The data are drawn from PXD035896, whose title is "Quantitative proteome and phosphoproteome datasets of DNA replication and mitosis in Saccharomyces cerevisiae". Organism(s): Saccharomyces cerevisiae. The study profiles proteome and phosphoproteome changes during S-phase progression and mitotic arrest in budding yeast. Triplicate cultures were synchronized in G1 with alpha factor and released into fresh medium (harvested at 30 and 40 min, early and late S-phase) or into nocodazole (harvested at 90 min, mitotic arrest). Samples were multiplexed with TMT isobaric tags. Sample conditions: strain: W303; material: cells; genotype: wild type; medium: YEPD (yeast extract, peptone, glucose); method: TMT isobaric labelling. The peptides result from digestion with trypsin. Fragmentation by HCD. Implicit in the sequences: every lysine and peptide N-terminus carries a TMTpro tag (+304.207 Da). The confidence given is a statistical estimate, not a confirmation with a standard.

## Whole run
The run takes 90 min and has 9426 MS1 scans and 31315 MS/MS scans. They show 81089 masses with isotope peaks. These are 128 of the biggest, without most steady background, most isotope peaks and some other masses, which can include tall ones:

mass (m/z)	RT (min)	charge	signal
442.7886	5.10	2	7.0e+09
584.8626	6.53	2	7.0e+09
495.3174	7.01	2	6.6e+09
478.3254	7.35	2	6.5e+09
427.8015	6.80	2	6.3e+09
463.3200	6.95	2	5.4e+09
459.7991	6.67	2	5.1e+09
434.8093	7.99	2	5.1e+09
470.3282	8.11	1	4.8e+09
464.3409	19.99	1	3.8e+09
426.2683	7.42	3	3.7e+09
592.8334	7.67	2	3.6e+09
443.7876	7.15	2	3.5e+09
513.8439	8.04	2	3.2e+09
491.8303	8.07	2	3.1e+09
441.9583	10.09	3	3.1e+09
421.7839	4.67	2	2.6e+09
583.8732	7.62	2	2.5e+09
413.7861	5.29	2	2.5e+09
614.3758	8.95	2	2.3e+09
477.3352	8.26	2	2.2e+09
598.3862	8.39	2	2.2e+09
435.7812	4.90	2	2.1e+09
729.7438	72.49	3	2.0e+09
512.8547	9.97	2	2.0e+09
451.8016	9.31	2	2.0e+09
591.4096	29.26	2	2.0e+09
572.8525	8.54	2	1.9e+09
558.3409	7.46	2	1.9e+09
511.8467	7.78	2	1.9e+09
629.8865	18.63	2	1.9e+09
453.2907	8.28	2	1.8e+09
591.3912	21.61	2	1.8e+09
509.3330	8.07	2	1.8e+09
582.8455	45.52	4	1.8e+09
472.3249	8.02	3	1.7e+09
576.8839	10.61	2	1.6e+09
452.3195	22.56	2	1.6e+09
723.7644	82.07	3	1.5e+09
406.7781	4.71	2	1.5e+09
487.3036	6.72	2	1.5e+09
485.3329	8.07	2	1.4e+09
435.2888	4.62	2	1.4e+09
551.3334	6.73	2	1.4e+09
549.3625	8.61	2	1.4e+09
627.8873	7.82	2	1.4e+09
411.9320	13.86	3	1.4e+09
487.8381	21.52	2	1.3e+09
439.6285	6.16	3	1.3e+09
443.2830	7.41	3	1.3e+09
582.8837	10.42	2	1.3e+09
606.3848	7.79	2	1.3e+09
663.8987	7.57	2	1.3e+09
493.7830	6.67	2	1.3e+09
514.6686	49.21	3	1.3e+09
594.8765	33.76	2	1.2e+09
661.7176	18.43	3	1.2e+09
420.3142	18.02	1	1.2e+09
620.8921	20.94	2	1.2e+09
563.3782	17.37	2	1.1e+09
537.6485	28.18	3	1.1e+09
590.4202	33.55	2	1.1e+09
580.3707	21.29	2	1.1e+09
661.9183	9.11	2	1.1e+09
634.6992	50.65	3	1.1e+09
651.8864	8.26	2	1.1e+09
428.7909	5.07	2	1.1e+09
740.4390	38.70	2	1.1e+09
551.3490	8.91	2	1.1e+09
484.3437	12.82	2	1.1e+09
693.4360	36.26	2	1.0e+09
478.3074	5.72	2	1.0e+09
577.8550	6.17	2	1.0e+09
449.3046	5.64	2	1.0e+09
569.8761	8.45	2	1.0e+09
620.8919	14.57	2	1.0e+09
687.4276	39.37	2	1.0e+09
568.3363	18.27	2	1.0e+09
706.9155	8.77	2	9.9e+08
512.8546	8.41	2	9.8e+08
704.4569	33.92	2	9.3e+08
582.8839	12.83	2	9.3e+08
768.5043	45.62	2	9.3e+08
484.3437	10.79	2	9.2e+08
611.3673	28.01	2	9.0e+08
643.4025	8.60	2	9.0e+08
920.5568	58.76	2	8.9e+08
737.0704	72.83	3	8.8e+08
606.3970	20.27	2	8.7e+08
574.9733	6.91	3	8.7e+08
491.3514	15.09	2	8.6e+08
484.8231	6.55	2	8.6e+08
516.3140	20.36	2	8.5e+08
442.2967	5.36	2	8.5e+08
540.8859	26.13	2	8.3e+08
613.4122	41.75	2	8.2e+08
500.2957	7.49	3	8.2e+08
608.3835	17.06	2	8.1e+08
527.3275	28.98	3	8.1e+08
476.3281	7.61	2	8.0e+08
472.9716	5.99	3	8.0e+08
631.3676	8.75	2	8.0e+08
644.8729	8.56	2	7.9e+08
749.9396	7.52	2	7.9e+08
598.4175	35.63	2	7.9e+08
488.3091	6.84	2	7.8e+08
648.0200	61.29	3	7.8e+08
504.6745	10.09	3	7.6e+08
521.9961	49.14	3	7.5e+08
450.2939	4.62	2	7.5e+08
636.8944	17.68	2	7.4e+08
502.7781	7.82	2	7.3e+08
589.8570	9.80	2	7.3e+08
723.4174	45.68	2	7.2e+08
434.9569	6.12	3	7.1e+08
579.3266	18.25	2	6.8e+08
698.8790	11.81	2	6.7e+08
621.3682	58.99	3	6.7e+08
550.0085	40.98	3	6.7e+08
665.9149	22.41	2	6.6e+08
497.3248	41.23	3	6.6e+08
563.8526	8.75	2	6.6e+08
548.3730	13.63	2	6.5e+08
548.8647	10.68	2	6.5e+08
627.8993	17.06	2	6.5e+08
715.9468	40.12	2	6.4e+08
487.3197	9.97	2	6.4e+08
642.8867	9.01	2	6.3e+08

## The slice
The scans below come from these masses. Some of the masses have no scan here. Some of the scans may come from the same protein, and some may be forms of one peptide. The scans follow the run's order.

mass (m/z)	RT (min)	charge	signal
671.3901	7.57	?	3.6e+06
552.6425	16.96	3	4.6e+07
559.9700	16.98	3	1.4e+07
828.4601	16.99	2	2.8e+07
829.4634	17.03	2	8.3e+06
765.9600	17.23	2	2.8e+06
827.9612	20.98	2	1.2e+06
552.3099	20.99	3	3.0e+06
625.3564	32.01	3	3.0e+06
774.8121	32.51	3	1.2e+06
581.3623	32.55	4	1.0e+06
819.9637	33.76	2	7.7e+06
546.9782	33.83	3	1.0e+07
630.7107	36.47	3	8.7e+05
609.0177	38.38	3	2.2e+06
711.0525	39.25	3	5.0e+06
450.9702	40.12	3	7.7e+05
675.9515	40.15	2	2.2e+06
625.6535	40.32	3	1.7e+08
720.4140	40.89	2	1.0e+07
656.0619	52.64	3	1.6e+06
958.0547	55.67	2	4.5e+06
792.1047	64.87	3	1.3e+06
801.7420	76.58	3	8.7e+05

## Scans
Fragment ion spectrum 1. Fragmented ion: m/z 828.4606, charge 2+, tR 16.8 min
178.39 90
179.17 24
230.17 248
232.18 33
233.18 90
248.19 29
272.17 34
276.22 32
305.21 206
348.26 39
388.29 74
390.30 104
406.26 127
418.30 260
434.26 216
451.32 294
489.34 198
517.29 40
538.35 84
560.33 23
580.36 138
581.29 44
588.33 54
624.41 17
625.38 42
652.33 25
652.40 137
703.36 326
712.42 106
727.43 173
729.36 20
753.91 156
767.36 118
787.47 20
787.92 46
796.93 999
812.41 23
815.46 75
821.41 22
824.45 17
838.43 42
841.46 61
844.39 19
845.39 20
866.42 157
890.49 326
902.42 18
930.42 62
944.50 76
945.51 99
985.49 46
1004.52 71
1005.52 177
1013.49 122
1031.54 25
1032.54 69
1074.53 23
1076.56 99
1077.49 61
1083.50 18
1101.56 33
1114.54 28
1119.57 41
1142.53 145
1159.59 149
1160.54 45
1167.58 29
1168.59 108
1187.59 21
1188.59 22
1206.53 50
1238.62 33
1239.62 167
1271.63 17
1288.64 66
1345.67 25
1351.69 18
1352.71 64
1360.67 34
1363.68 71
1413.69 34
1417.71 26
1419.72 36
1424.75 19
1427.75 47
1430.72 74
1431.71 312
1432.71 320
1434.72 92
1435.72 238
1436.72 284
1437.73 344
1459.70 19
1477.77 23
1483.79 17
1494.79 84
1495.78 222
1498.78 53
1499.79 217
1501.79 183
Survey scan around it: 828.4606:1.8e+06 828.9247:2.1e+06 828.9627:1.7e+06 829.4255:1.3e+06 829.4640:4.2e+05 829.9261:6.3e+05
Hits:
1. LAYYESSSK (prob. 0.99)
Source protein: Probable circularly permuted 1,3-beta-glucanase YJL171C (TOH1, P46992)
Matched peaks: whole tag 305.21; a1 390.30; b1 418.30; y1 451.32; b2 489.34; y2 538.35; a3 624.41; y3 625.38; b3 652.40; y4 712.42; a4 787.47; b4 815.46; y5 841.46; b5 944.50; y6 1004.52; b6 1031.54; y7 1167.58; b8-H2O 1187.59; b8-H2O 13C 1188.59; y8 1238.62
Probably co-isolated: EM[Oxidation]ADYFEK (2+), giving y2 580.36; b2 581.29; b3 652.33; y3 727.43; b4 767.36; y4 890.49; b5 930.42; y5 1005.52; y6 1076.56; b6 1077.49; b7 1206.53

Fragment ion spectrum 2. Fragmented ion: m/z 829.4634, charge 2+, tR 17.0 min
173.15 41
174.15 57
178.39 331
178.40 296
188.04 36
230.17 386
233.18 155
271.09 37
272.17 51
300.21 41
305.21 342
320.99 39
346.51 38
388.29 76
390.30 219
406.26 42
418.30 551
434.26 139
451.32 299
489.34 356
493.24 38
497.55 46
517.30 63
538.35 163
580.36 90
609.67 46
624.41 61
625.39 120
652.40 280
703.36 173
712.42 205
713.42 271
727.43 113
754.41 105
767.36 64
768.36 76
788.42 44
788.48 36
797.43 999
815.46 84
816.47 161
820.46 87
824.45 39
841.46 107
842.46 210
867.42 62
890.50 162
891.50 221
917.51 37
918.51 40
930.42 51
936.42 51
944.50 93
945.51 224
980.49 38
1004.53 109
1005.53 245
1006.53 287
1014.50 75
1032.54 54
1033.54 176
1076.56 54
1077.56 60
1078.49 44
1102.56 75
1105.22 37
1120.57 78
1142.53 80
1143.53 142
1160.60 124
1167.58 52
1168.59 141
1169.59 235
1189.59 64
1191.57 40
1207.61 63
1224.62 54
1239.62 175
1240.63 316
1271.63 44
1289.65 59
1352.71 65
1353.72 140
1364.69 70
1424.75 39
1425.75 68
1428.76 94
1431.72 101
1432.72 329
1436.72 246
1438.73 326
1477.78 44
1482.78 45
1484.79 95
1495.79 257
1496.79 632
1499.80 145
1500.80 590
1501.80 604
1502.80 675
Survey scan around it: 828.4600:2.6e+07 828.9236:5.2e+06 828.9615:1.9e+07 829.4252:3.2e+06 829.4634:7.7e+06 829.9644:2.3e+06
Hits:
1. LAYYESSSK selected as M+2 (prob. 0.99)
Source protein: Probable circularly permuted 1,3-beta-glucanase YJL171C (TOH1, P46992)
Matched peaks: whole tag 305.21; a1 390.30; b1 418.30; y1 451.32; b2 489.34; y2 538.35; a3 624.41; y3 625.39; b3 652.40; y4 712.42; y4 13C 713.42; b4 815.46; b4 13C 816.47; y5 841.46; y5 13C 842.46; b5 944.50; b5 13C 945.51; y6 1004.53; y6 13C 1005.53; y6 13C2 1006.53; y7 1167.58; y7 13C 1168.59; y7 13C2 1169.59

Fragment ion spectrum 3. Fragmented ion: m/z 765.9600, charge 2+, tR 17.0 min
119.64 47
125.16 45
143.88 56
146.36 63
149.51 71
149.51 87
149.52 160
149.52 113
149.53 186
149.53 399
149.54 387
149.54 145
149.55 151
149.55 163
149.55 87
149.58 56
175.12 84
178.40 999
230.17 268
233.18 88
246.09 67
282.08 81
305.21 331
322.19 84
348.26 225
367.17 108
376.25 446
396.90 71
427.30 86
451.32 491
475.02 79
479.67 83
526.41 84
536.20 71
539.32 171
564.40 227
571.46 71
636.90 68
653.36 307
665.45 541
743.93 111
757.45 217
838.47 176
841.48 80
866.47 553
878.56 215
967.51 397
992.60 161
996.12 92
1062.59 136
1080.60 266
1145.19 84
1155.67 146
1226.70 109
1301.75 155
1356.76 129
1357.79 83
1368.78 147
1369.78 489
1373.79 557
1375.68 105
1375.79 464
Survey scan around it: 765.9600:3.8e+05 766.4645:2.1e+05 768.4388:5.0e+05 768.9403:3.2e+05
Hits:
1. AYNNVTLK (prob. 0.99)
Source protein: High temperature lethal protein 1 (HTL1, Q9URQ5)
Matched peaks: whole tag 305.21; a1 348.26; b1 376.25; y1 451.32; b2 539.32; y2 564.40; b3 653.36; y3 665.45; precursor-NH3 2+ 757.45; a5 838.47; b5 866.47; y5 878.56; b6 967.51; y6 992.60; b7-H2O 1062.59; b7 1080.60; y7 1155.67

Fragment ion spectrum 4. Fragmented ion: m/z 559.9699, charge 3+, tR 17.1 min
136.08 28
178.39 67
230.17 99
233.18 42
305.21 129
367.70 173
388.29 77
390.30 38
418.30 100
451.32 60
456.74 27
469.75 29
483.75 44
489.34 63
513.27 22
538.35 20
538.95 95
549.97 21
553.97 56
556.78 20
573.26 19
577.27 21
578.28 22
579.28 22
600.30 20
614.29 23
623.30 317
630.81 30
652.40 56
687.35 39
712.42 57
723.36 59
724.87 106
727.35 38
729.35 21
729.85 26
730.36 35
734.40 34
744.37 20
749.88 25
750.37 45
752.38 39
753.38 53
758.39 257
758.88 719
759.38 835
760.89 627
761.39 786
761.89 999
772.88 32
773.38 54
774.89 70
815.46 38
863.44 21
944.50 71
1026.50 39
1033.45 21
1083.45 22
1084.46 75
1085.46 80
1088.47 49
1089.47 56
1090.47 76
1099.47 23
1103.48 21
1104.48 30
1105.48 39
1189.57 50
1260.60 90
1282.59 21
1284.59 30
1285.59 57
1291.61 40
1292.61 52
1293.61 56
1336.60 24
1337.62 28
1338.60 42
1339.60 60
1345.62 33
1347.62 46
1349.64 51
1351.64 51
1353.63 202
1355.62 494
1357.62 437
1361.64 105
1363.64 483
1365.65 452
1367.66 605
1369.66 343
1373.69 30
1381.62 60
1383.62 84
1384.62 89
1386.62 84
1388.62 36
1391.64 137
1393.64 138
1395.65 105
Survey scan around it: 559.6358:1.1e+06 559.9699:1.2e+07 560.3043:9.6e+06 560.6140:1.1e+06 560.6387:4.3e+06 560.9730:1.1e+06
Hits: unassigned

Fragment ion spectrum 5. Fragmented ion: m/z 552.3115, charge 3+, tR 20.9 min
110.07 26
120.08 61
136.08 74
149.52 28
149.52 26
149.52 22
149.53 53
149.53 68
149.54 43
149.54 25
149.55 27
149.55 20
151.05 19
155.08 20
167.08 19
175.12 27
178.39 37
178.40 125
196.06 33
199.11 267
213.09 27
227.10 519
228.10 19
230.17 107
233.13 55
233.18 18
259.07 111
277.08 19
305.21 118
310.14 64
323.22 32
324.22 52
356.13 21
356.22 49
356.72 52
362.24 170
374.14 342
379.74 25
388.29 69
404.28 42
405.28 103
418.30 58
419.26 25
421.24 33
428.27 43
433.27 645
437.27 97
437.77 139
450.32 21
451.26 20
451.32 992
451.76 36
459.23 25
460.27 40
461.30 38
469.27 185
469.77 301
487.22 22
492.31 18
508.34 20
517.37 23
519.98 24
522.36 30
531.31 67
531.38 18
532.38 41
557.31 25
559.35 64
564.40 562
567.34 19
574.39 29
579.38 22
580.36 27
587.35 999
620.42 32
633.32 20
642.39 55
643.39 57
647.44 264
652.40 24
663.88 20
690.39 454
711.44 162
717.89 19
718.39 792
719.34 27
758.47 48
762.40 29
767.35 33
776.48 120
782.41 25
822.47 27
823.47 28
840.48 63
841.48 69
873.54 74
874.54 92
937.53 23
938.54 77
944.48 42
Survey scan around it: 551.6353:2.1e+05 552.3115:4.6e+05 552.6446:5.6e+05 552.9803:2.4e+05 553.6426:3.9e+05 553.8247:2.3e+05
Hits:
1. GAPGMPEM[Oxidation]LK (prob. 0.99)
Source protein: Dihydroxy-acid dehydratase, mitochondrial (ILV3, P39522)
Matched peaks: PG internal 155.08; PE-CO internal 199.11; PE internal 227.10; EM[Oxidation]-H2O internal 259.07; EM[Oxidation] internal 277.08; whole tag 305.21; y3-CH4SO 2+ 324.22; PEM[Oxidation]-H2O internal 356.13; y3 2+ 356.22; b1 362.24; PEM[Oxidation] internal 374.14; a2 405.28; b2 433.27; y5-CH4SO 2+ 437.27; y1 451.32; y5-H2O 2+ 460.27; y5 2+ 469.27; PEM[Oxidation]L internal 487.22; a4 559.35; y2 564.40; b4 587.35; y3-CH4SO 647.44; a5 690.39; y3 711.44; b5 718.39; y4-CH4SO 776.48; y4-H2O 822.47; y4-H2O 13C 823.47; y4 840.48; y4 13C 841.48; y5-CH4SO 873.54; y5 937.53; b7 944.48

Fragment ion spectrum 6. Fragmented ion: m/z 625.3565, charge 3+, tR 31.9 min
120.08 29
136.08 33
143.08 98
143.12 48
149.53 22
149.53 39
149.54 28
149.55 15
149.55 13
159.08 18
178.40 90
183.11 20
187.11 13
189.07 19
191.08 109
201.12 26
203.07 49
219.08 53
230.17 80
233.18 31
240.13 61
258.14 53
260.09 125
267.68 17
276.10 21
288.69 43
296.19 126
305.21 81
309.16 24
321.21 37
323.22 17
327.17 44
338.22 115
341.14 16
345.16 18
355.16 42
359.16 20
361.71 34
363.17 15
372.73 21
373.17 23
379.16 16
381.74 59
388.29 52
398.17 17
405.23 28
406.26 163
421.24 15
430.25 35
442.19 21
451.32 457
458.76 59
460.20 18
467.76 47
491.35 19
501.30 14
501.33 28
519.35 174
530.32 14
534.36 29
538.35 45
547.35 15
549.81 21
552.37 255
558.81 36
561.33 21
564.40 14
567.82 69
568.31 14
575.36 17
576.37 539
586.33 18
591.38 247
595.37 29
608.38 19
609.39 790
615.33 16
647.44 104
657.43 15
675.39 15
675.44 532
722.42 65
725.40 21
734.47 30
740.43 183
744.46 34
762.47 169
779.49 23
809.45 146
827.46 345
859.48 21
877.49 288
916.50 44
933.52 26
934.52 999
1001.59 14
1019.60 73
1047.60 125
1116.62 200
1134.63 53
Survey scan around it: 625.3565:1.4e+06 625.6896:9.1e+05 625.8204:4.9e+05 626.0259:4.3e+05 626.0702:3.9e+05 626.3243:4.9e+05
Hits:
1. TIGVSDGISMGTK (prob. 0.99)
Source protein: Dihydroxy-acid dehydratase, mitochondrial (ILV3, P39522)
Matched peaks: GT internal 159.08; IS-H2O internal 183.11; VS internal 187.11; MG internal 189.07; SM-CO internal 191.08; IS internal 201.12; SD internal 203.07; SM internal 219.08; GIS-H2O internal 240.13; GIS internal 258.14; SDG internal 260.09; y2-H2O 2+ 267.68; SMG internal 276.10; y3-H2O 2+ 296.19; whole tag 305.21; GVSD internal 359.16; y4-H2O 2+ 361.71; SDGI internal 373.17; y5-H2O 2+ 405.23; b1 406.26; y1 451.32; a2 491.35; b2-H2O 501.33; b2 519.35; y2-H2O 534.36; y2 552.37; b3 576.37; y3-H2O 591.38; y3 609.39; a4 647.44; b4-H2O 657.43; b4 675.44; y4-H2O 722.42; a5 734.47; y4 740.43; b5-H2O 744.46; b5 762.47; y5-H2O 809.45; y5 827.46; b6-H2O 859.48; b6 877.49; b7-H2O 916.50; b7 934.52; a8 1019.60; b8 1047.60; b9-H2O 1116.62; b9 1134.63

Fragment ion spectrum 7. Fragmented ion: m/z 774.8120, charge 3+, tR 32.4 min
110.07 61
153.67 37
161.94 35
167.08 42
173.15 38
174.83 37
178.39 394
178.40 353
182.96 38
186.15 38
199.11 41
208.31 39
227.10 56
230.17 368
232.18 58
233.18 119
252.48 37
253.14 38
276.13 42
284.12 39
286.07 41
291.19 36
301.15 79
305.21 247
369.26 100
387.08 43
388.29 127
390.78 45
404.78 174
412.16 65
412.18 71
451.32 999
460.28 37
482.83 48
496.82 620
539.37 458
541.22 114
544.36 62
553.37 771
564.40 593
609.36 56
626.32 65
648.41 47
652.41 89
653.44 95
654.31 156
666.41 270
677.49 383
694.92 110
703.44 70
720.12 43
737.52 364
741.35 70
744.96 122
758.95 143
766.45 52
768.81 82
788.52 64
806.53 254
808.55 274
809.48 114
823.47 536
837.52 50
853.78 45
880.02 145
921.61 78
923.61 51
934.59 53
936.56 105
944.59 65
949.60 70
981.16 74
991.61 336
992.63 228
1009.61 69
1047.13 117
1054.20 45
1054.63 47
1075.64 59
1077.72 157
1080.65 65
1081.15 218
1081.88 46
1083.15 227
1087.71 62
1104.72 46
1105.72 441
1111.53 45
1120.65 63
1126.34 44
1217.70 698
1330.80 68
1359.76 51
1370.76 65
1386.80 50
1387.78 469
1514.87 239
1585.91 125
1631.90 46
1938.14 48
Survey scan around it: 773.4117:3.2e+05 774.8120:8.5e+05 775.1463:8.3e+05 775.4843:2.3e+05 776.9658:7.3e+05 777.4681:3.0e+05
Hits:
1. KAPSLPEGQEIIK (prob. 0.99)
Source protein: Dihydroxy-acid dehydratase, mitochondrial (ILV3, P39522)
Matched peaks: PE-CO internal 199.11; PE internal 227.10; PEG internal 284.12; whole tag 305.21; b1 2+ 369.26; b2 2+ 404.78; PEGQ internal 412.18; y1 451.32; b4 2+ 496.82; PEGQE internal 541.22; b5-H2O 2+ 544.36; b5 2+ 553.37; y2 564.40; y8 2+ 609.36; PEGQEI internal 654.31; b7 2+ 666.41; y3 677.49; b8 2+ 694.92; b1 737.52; b9 2+ 758.95; precursor-H2O 3+ 768.81; y4-H2O 788.52; y4 806.53; b2 808.55; b10 2+ 823.47; b11 2+ 880.02; y5 934.59; b12 2+ 936.56; y6 991.61; b4 992.63; a5 1077.72; b5-H2O 1087.71; b5 1105.72; y7 1120.65; y8 1217.70; y9 1330.80; y11 1514.87; y12 1585.91

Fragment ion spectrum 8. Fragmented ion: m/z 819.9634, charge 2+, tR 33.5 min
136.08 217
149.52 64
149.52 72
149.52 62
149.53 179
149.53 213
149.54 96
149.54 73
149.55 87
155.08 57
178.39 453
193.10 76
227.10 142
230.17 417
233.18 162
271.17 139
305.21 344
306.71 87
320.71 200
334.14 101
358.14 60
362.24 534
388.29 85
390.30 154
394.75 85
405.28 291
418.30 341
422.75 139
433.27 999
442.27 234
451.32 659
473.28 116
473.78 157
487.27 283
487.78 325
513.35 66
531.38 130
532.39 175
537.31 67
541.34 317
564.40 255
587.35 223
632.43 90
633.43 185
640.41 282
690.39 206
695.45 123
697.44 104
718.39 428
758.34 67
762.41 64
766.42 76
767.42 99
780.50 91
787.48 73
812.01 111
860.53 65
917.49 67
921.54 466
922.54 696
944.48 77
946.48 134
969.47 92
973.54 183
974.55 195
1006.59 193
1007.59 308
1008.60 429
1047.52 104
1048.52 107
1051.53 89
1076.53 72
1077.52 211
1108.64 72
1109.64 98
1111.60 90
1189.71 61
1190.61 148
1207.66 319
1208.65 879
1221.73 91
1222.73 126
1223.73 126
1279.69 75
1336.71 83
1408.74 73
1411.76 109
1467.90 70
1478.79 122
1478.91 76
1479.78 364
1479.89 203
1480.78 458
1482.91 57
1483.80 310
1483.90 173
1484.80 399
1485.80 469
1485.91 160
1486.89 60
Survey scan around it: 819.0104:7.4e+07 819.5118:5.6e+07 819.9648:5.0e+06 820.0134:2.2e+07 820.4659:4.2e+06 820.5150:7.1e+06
Against scan 5, this peptide measures about 16.00 Da lighter. Shared peaks include that scan's b1, b2, b4, b5, b7, y1 and y2. Moved by the same mass: that scan's y3 to 695.45, y5 to 921.54.
Hits:
1. GAPGMPEMLK (prob. 0.99)
Source protein: Dihydroxy-acid dehydratase, mitochondrial (ILV3, P39522)
Matched peaks: whole tag 305.21; MPE internal 358.14; b1 362.24; a2 405.28; b2 433.27; y1 451.32; y2 564.40; b4 587.35; a5 690.39; y3 695.45; b5 718.39; y5 921.54; b7 944.48

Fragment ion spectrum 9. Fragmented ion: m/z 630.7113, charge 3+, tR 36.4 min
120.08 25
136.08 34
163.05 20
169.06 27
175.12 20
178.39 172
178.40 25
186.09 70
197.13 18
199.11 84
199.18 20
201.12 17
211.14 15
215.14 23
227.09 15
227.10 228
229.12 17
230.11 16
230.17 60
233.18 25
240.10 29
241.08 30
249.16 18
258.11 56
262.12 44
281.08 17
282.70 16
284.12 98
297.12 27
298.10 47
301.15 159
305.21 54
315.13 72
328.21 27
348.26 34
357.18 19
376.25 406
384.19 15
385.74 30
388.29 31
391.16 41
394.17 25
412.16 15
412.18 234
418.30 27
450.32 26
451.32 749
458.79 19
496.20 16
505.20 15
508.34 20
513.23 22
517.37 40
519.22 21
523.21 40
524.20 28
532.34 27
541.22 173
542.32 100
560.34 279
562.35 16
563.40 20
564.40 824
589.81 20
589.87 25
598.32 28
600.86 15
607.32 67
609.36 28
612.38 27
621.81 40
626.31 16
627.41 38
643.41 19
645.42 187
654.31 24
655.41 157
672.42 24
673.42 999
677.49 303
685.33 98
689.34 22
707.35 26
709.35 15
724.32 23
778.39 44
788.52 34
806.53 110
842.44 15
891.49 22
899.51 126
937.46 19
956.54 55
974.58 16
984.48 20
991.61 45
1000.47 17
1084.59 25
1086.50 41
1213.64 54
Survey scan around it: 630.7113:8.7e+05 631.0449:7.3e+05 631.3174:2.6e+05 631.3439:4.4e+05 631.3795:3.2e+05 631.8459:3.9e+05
Against scan 7, this peptide measures about 432.30 Da lighter. Shared peaks include scan 7's y1, y2, y3, y4, y6 and y8 2+. Moved by the same mass: that scan's b2 to 376.25 (b1 here), b4 to 560.34 (b3 here), b5 to 673.42 (b4 here).
Hits:
1. APSLPEGQEIIK (prob. 0.99)
Source protein: Dihydroxy-acid dehydratase, mitochondrial (ILV3, P39522)
Matched peaks: GQ internal 186.09; PE-CO internal 199.11; SL internal 201.12; LP internal 211.14; PE internal 227.10; QE-CO internal 230.11; QE-H2O internal 240.10; QE internal 258.11; y2 2+ 282.70; PEG internal 284.12; EGQ-H2O internal 297.12; whole tag 305.21; EGQ internal 315.13; a1 348.26; b1 376.25; PEGQ internal 412.18; y1 451.32; y5-H2O 2+ 458.79; a3 532.34; PEGQE internal 541.22; b3-H2O 542.32; b3 560.34; y2 564.40; y8 2+ 609.36; a4 645.42; PEGQEI internal 654.31; b4-H2O 655.41; b4 673.42; y3 677.49; y4-H2O 788.52; y4 806.53; b6 899.51; b7 956.54; y6-NH3 974.58; y6 991.61; b8 1084.59; b9 1213.64

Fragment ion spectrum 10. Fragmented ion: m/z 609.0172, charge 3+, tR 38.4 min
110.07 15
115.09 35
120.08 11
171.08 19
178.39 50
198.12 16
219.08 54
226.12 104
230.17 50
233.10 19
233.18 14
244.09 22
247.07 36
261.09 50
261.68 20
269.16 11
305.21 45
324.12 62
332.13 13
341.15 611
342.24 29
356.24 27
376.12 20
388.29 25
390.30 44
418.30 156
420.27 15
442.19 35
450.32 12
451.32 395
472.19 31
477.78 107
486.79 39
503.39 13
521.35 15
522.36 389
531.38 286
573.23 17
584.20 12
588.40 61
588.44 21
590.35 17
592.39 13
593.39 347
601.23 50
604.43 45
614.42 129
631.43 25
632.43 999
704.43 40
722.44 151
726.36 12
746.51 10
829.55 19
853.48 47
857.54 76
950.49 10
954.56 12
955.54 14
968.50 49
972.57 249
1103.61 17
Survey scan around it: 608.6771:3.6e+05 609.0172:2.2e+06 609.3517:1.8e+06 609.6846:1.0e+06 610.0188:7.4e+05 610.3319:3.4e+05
Hits:
1. LLTPQDMEAAK (prob. 0.99)
Source protein: Mediator of RNA polymerase II transcription subunit 15 (GAL11, P19659)
Matched peaks: PQ-CO internal 198.12; DM-CO internal 219.08; PQ internal 226.12; ME-CO internal 233.10; QD internal 244.09; DM internal 247.07; ME internal 261.09; y2 2+ 261.68; whole tag 305.21; MEA internal 332.13; PQD internal 341.15; DME internal 376.12; a1 390.30; b1 418.30; TPQD internal 442.19; y1 451.32; PQDM internal 472.19; a2 503.39; y2 522.36; b2 531.38; y3 593.39; PQDME internal 601.23; a3 604.43; b3-H2O 614.42; b3 632.43; y4-H2O 704.43; y4 722.44; a5 829.55; y5 853.48; b5 857.54; y6-H2O 950.49; b6-H2O 954.56; b6-NH3 955.54; y6 968.50; b6 972.57; b7 1103.61

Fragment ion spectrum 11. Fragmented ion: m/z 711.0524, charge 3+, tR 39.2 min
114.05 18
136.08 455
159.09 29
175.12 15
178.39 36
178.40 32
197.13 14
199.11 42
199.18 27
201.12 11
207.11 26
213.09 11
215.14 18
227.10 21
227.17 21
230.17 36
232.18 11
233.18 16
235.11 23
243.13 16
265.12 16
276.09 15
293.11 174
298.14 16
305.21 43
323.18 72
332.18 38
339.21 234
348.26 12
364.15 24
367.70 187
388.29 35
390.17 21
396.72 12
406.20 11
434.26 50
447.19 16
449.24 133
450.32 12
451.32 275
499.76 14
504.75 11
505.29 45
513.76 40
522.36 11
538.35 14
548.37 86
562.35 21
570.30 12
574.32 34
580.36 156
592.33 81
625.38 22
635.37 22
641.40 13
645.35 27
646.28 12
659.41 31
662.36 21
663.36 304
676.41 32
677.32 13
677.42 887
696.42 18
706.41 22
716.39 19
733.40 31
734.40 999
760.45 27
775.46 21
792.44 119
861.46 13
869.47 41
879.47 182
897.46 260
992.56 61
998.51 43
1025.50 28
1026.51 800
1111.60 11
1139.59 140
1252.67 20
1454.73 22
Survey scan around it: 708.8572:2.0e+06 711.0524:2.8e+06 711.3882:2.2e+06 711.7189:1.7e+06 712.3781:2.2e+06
Hits:
1. EASAAYEILSDPEK (prob. 0.99)
Source protein: Mitochondrial protein import protein MAS5 (YDJ1, P25491)
Matched peaks: Y immonium 136.08; PE-CO internal 199.11; IL-CO internal 199.18; LS internal 201.12; AY-CO internal 207.11; DP internal 213.09; EI-CO internal 215.14; PE internal 227.10; IL internal 227.17; AY internal 235.11; EI internal 243.13; YE-CO internal 265.12; YE internal 293.11; whole tag 305.21; y3 2+ 339.21; AYE internal 364.15; y4 2+ 396.72; YEI internal 406.20; b1 434.26; y1 451.32; b2 505.29; y2-H2O 562.35; b3-H2O 574.32; y2 580.36; b3 592.33; a4 635.37; b4-H2O 645.35; y3-H2O 659.41; b4 663.36; y3 677.42; a5 706.41; b5-H2O 716.39; b5 734.40; y4 792.44; y5-H2O 861.46; a6 869.47; y5 879.47; b6 897.46; y6 992.56; a7 998.51; b7 1026.51; a8 1111.60; b8 1139.59; b9 1252.67; b11 1454.73

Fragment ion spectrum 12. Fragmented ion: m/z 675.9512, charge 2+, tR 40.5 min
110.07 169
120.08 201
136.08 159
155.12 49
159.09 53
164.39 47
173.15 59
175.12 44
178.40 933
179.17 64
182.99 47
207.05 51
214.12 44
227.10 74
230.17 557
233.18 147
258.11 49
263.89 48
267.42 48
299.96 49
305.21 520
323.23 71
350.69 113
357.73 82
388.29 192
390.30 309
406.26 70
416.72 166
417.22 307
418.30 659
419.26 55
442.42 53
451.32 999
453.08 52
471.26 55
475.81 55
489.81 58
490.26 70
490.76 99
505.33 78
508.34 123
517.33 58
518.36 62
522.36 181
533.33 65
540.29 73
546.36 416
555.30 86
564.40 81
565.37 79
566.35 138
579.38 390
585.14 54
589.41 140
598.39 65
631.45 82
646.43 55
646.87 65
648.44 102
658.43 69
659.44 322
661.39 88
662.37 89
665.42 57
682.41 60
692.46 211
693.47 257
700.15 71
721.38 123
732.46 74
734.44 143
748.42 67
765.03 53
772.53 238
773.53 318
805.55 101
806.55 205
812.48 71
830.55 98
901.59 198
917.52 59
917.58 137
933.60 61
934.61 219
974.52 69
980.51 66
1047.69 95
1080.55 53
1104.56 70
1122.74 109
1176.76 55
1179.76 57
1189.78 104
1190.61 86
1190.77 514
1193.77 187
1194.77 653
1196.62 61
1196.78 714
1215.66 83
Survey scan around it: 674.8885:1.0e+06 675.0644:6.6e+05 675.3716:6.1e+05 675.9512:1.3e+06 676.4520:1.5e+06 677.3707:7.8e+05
Hits:
1. LQLLGAK (prob. 0.98)
Source protein: External NADH-ubiquinone oxidoreductase 1, mitochondrial (NDE1, P40215)
Matched peaks: whole tag 305.21; a1 390.30; b1 418.30; y1 451.32; y2-NH3 505.33; a2 518.36; y2 522.36; b2 546.36; y3 579.38; a3 631.45; b3 659.44; y4 692.46; b4 772.53; y5 805.55; y6 933.60

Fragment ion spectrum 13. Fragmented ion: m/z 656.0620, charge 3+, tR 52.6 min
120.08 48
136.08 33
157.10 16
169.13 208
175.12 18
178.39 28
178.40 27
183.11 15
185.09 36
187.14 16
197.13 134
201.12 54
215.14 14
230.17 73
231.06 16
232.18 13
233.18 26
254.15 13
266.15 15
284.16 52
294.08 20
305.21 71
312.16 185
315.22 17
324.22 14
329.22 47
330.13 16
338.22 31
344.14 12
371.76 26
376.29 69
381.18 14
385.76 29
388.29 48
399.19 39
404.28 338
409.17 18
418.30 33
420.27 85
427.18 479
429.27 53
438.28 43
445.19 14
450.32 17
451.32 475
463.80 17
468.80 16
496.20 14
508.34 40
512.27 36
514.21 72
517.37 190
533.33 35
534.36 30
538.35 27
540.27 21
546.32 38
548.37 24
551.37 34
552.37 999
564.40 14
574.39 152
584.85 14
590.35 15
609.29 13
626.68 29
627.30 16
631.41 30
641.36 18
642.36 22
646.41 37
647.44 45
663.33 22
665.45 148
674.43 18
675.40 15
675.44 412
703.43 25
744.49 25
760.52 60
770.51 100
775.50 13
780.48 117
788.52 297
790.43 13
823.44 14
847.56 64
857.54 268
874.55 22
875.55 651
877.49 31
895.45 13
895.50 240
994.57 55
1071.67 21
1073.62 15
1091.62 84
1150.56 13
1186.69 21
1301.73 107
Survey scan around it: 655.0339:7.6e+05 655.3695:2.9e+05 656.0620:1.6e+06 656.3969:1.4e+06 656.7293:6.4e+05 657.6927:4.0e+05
Hits:
1. VIGTLSPVDDITK (prob. 0.99)
Source protein: Elongation factor G, mitochondrial (MEF1, P25039)
Matched peaks: SP-CO internal 157.10; PV-CO internal 169.13; LS-H2O internal 183.11; SP internal 185.09; TL-CO internal 187.14; PV internal 197.13; LS internal 201.12; TL internal 215.14; DD internal 231.06; SPV-H2O internal 266.15; SPV internal 284.16; whole tag 305.21; PVD internal 312.16; y3-H2O 2+ 324.22; VDD internal 330.13; DDI internal 344.14; a1 376.29; SPVD internal 399.19; b1 404.28; PVDD internal 427.18; DDIT internal 445.19; y1 451.32; b2 517.37; y2-H2O 534.36; PVDDI internal 540.27; y7 2+ 546.32; y2 552.37; b3 574.39; y3-H2O 647.44; y3 665.45; b4 675.44; a5 760.52; b5-H2O 770.51; y4 780.48; b5 788.52; a6 847.56; b6-H2O 857.54; b6 875.55; y5-H2O 877.49; y5 895.50; y6 994.57; b8 1071.67; y7-H2O 1073.62; y7 1091.62; b9 1186.69; b10 1301.73

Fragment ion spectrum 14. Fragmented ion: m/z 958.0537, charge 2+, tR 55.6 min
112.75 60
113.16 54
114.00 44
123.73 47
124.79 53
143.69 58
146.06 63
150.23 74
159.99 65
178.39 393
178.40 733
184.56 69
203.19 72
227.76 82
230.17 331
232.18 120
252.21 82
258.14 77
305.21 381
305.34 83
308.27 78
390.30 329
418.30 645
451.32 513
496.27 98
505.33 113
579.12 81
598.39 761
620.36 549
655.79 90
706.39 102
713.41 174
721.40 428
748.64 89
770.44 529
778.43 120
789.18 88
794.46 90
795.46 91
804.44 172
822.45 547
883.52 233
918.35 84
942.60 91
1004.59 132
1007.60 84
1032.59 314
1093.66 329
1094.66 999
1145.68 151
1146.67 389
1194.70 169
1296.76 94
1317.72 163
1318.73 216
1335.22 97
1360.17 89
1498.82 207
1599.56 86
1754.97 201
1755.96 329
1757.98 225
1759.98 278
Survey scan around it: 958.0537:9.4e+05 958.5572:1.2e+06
Hits:
1. ISDTTPLIGDFK (prob. 0.99)
Source protein: Dihydroxy-acid dehydratase, mitochondrial (ILV3, P39522)
Matched peaks: whole tag 305.21; a1 390.30; b1 418.30; y1 451.32; PLIGD internal 496.27; b2 505.33; y2 598.39; b3 620.36; y3 713.41; b4 721.40; y4 770.44; a5 794.46; a5 13C 795.46; b5-H2O 804.44; b5 822.45; y5 883.52; a7 1004.59; b7 1032.59; y7 1093.66; b8 1145.68; y8 1194.70; b10 1317.72; b10 13C 1318.73

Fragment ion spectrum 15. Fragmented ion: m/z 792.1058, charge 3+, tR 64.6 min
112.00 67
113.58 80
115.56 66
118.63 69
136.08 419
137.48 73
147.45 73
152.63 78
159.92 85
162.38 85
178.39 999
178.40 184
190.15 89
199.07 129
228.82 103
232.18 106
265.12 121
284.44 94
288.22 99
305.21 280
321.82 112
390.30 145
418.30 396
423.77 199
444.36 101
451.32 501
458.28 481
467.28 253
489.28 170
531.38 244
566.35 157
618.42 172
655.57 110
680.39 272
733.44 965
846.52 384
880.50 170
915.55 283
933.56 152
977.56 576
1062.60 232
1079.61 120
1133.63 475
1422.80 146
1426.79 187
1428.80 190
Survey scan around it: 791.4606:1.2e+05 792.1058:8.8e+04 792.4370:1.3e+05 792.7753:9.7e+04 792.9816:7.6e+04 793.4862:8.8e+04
Hits:
1. ILSDLSEAYTPSLNDK (prob. 0.99)
Source protein: Glucosidase 2 subunit beta (GTB1, Q04924)
Matched peaks: Y immonium 136.08; YT internal 265.12; whole tag 305.21; a1 390.30; b1 418.30; y1 451.32; y6 2+ 489.28; b2 531.38; y2 566.35; b3 618.42; y3 680.39; b4 733.44; b5 846.52; y5 880.50; b6-H2O 915.55; b6 933.56; y6 977.56; b7 1062.60; b8 1133.63

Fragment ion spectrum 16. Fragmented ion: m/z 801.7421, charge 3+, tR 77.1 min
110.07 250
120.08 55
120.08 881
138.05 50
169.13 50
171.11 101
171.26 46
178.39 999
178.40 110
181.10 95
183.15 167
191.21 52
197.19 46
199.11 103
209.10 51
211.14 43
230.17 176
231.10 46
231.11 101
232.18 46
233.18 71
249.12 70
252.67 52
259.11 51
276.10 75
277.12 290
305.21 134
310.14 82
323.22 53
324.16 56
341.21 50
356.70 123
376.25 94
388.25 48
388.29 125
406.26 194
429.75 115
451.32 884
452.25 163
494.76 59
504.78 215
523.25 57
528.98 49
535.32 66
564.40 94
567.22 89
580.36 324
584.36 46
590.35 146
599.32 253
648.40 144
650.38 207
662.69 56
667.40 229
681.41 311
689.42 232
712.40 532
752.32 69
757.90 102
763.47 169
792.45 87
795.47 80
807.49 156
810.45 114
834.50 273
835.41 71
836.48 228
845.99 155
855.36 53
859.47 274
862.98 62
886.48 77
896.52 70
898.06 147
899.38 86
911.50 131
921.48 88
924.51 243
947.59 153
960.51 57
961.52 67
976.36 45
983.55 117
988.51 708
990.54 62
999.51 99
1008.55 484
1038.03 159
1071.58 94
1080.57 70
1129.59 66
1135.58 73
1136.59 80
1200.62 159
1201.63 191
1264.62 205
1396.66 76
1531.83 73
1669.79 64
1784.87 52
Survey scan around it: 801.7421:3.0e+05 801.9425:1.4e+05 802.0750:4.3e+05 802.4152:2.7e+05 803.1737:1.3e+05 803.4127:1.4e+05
Hits:
1. M[Oxidation]FLFEFEMPTETEK (prob. 0.99)
Source protein: Probable circularly permuted 1,3-beta-glucanase YJL171C (TOH1, P46992)
Matched peaks: F immonium 120.08; whole tag 305.21; y3 2+ 341.21; y1 451.32; b1 452.25; y6 2+ 504.78; b2-CH4SO 535.32; y2 580.36; b2 599.32; b3-CH4SO 648.40; y3 681.41; b3 712.40; y4-H2O 792.45; b4-CH4SO 795.47; y4 810.45; b4 859.47; y5 911.50; b5-CH4SO 924.51; a5 960.51; a5 13C 961.52; b5 988.51; y6-H2O 990.54; y6 1008.55; b6-CH4SO 1071.58; b6 1135.58; b6 13C 1136.59; b7-CH4SO 1200.62; b7-CH4SO 13C 1201.63; b7 1264.62

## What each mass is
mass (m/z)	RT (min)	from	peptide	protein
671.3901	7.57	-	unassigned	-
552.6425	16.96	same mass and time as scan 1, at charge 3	LAYYESSSK	TOH1
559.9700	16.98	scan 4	unassigned	-
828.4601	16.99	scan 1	LAYYESSSK	TOH1
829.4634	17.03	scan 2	LAYYESSSK selected as M+2	TOH1
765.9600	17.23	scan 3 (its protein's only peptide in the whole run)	AYNNVTLK	HTL1 (rests on one peptide)
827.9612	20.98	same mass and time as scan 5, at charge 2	GAPGMPEM[Oxidation]LK	ILV3
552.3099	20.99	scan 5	GAPGMPEM[Oxidation]LK	ILV3
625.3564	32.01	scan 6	TIGVSDGISMGTK	ILV3
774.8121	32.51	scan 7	KAPSLPEGQEIIK	ILV3
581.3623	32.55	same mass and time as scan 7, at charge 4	KAPSLPEGQEIIK	ILV3
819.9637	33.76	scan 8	GAPGMPEMLK	ILV3
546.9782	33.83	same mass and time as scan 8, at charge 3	GAPGMPEMLK	ILV3
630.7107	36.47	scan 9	APSLPEGQEIIK	ILV3
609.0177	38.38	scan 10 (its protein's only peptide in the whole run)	LLTPQDMEAAK	GAL11 (rests on one peptide)
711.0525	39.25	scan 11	EASAAYEILSDPEK	YDJ1
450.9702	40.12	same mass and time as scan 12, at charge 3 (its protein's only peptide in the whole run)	LQLLGAK	NDE1 (rests on one peptide)
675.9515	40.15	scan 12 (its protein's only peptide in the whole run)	LQLLGAK	NDE1 (rests on one peptide)
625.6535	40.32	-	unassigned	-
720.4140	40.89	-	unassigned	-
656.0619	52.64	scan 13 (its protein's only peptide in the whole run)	VIGTLSPVDDITK	MEF1 (rests on one peptide)
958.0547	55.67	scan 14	ISDTTPLIGDFK	ILV3
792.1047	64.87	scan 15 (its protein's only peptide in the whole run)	ILSDLSEAYTPSLNDK	GTB1 (rests on one peptide)
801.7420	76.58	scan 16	M[Oxidation]FLFEFEMPTETEK	TOH1

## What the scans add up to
- Scans 1, 2 and 16: 2 peptides of Probable circularly permuted 1,3-beta-glucanase YJL171C (TOH1, P46992). These scans cover residues 110-118 and 205-218 of its 396 residues.
- Scans 5, 6, 7, 8, 9 and 14: 5 peptides of Dihydroxy-acid dehydratase, mitochondrial (ILV3, P39522). These scans cover residues 97-109, 323-334, 381-393 and 468-477 of its 585 residues.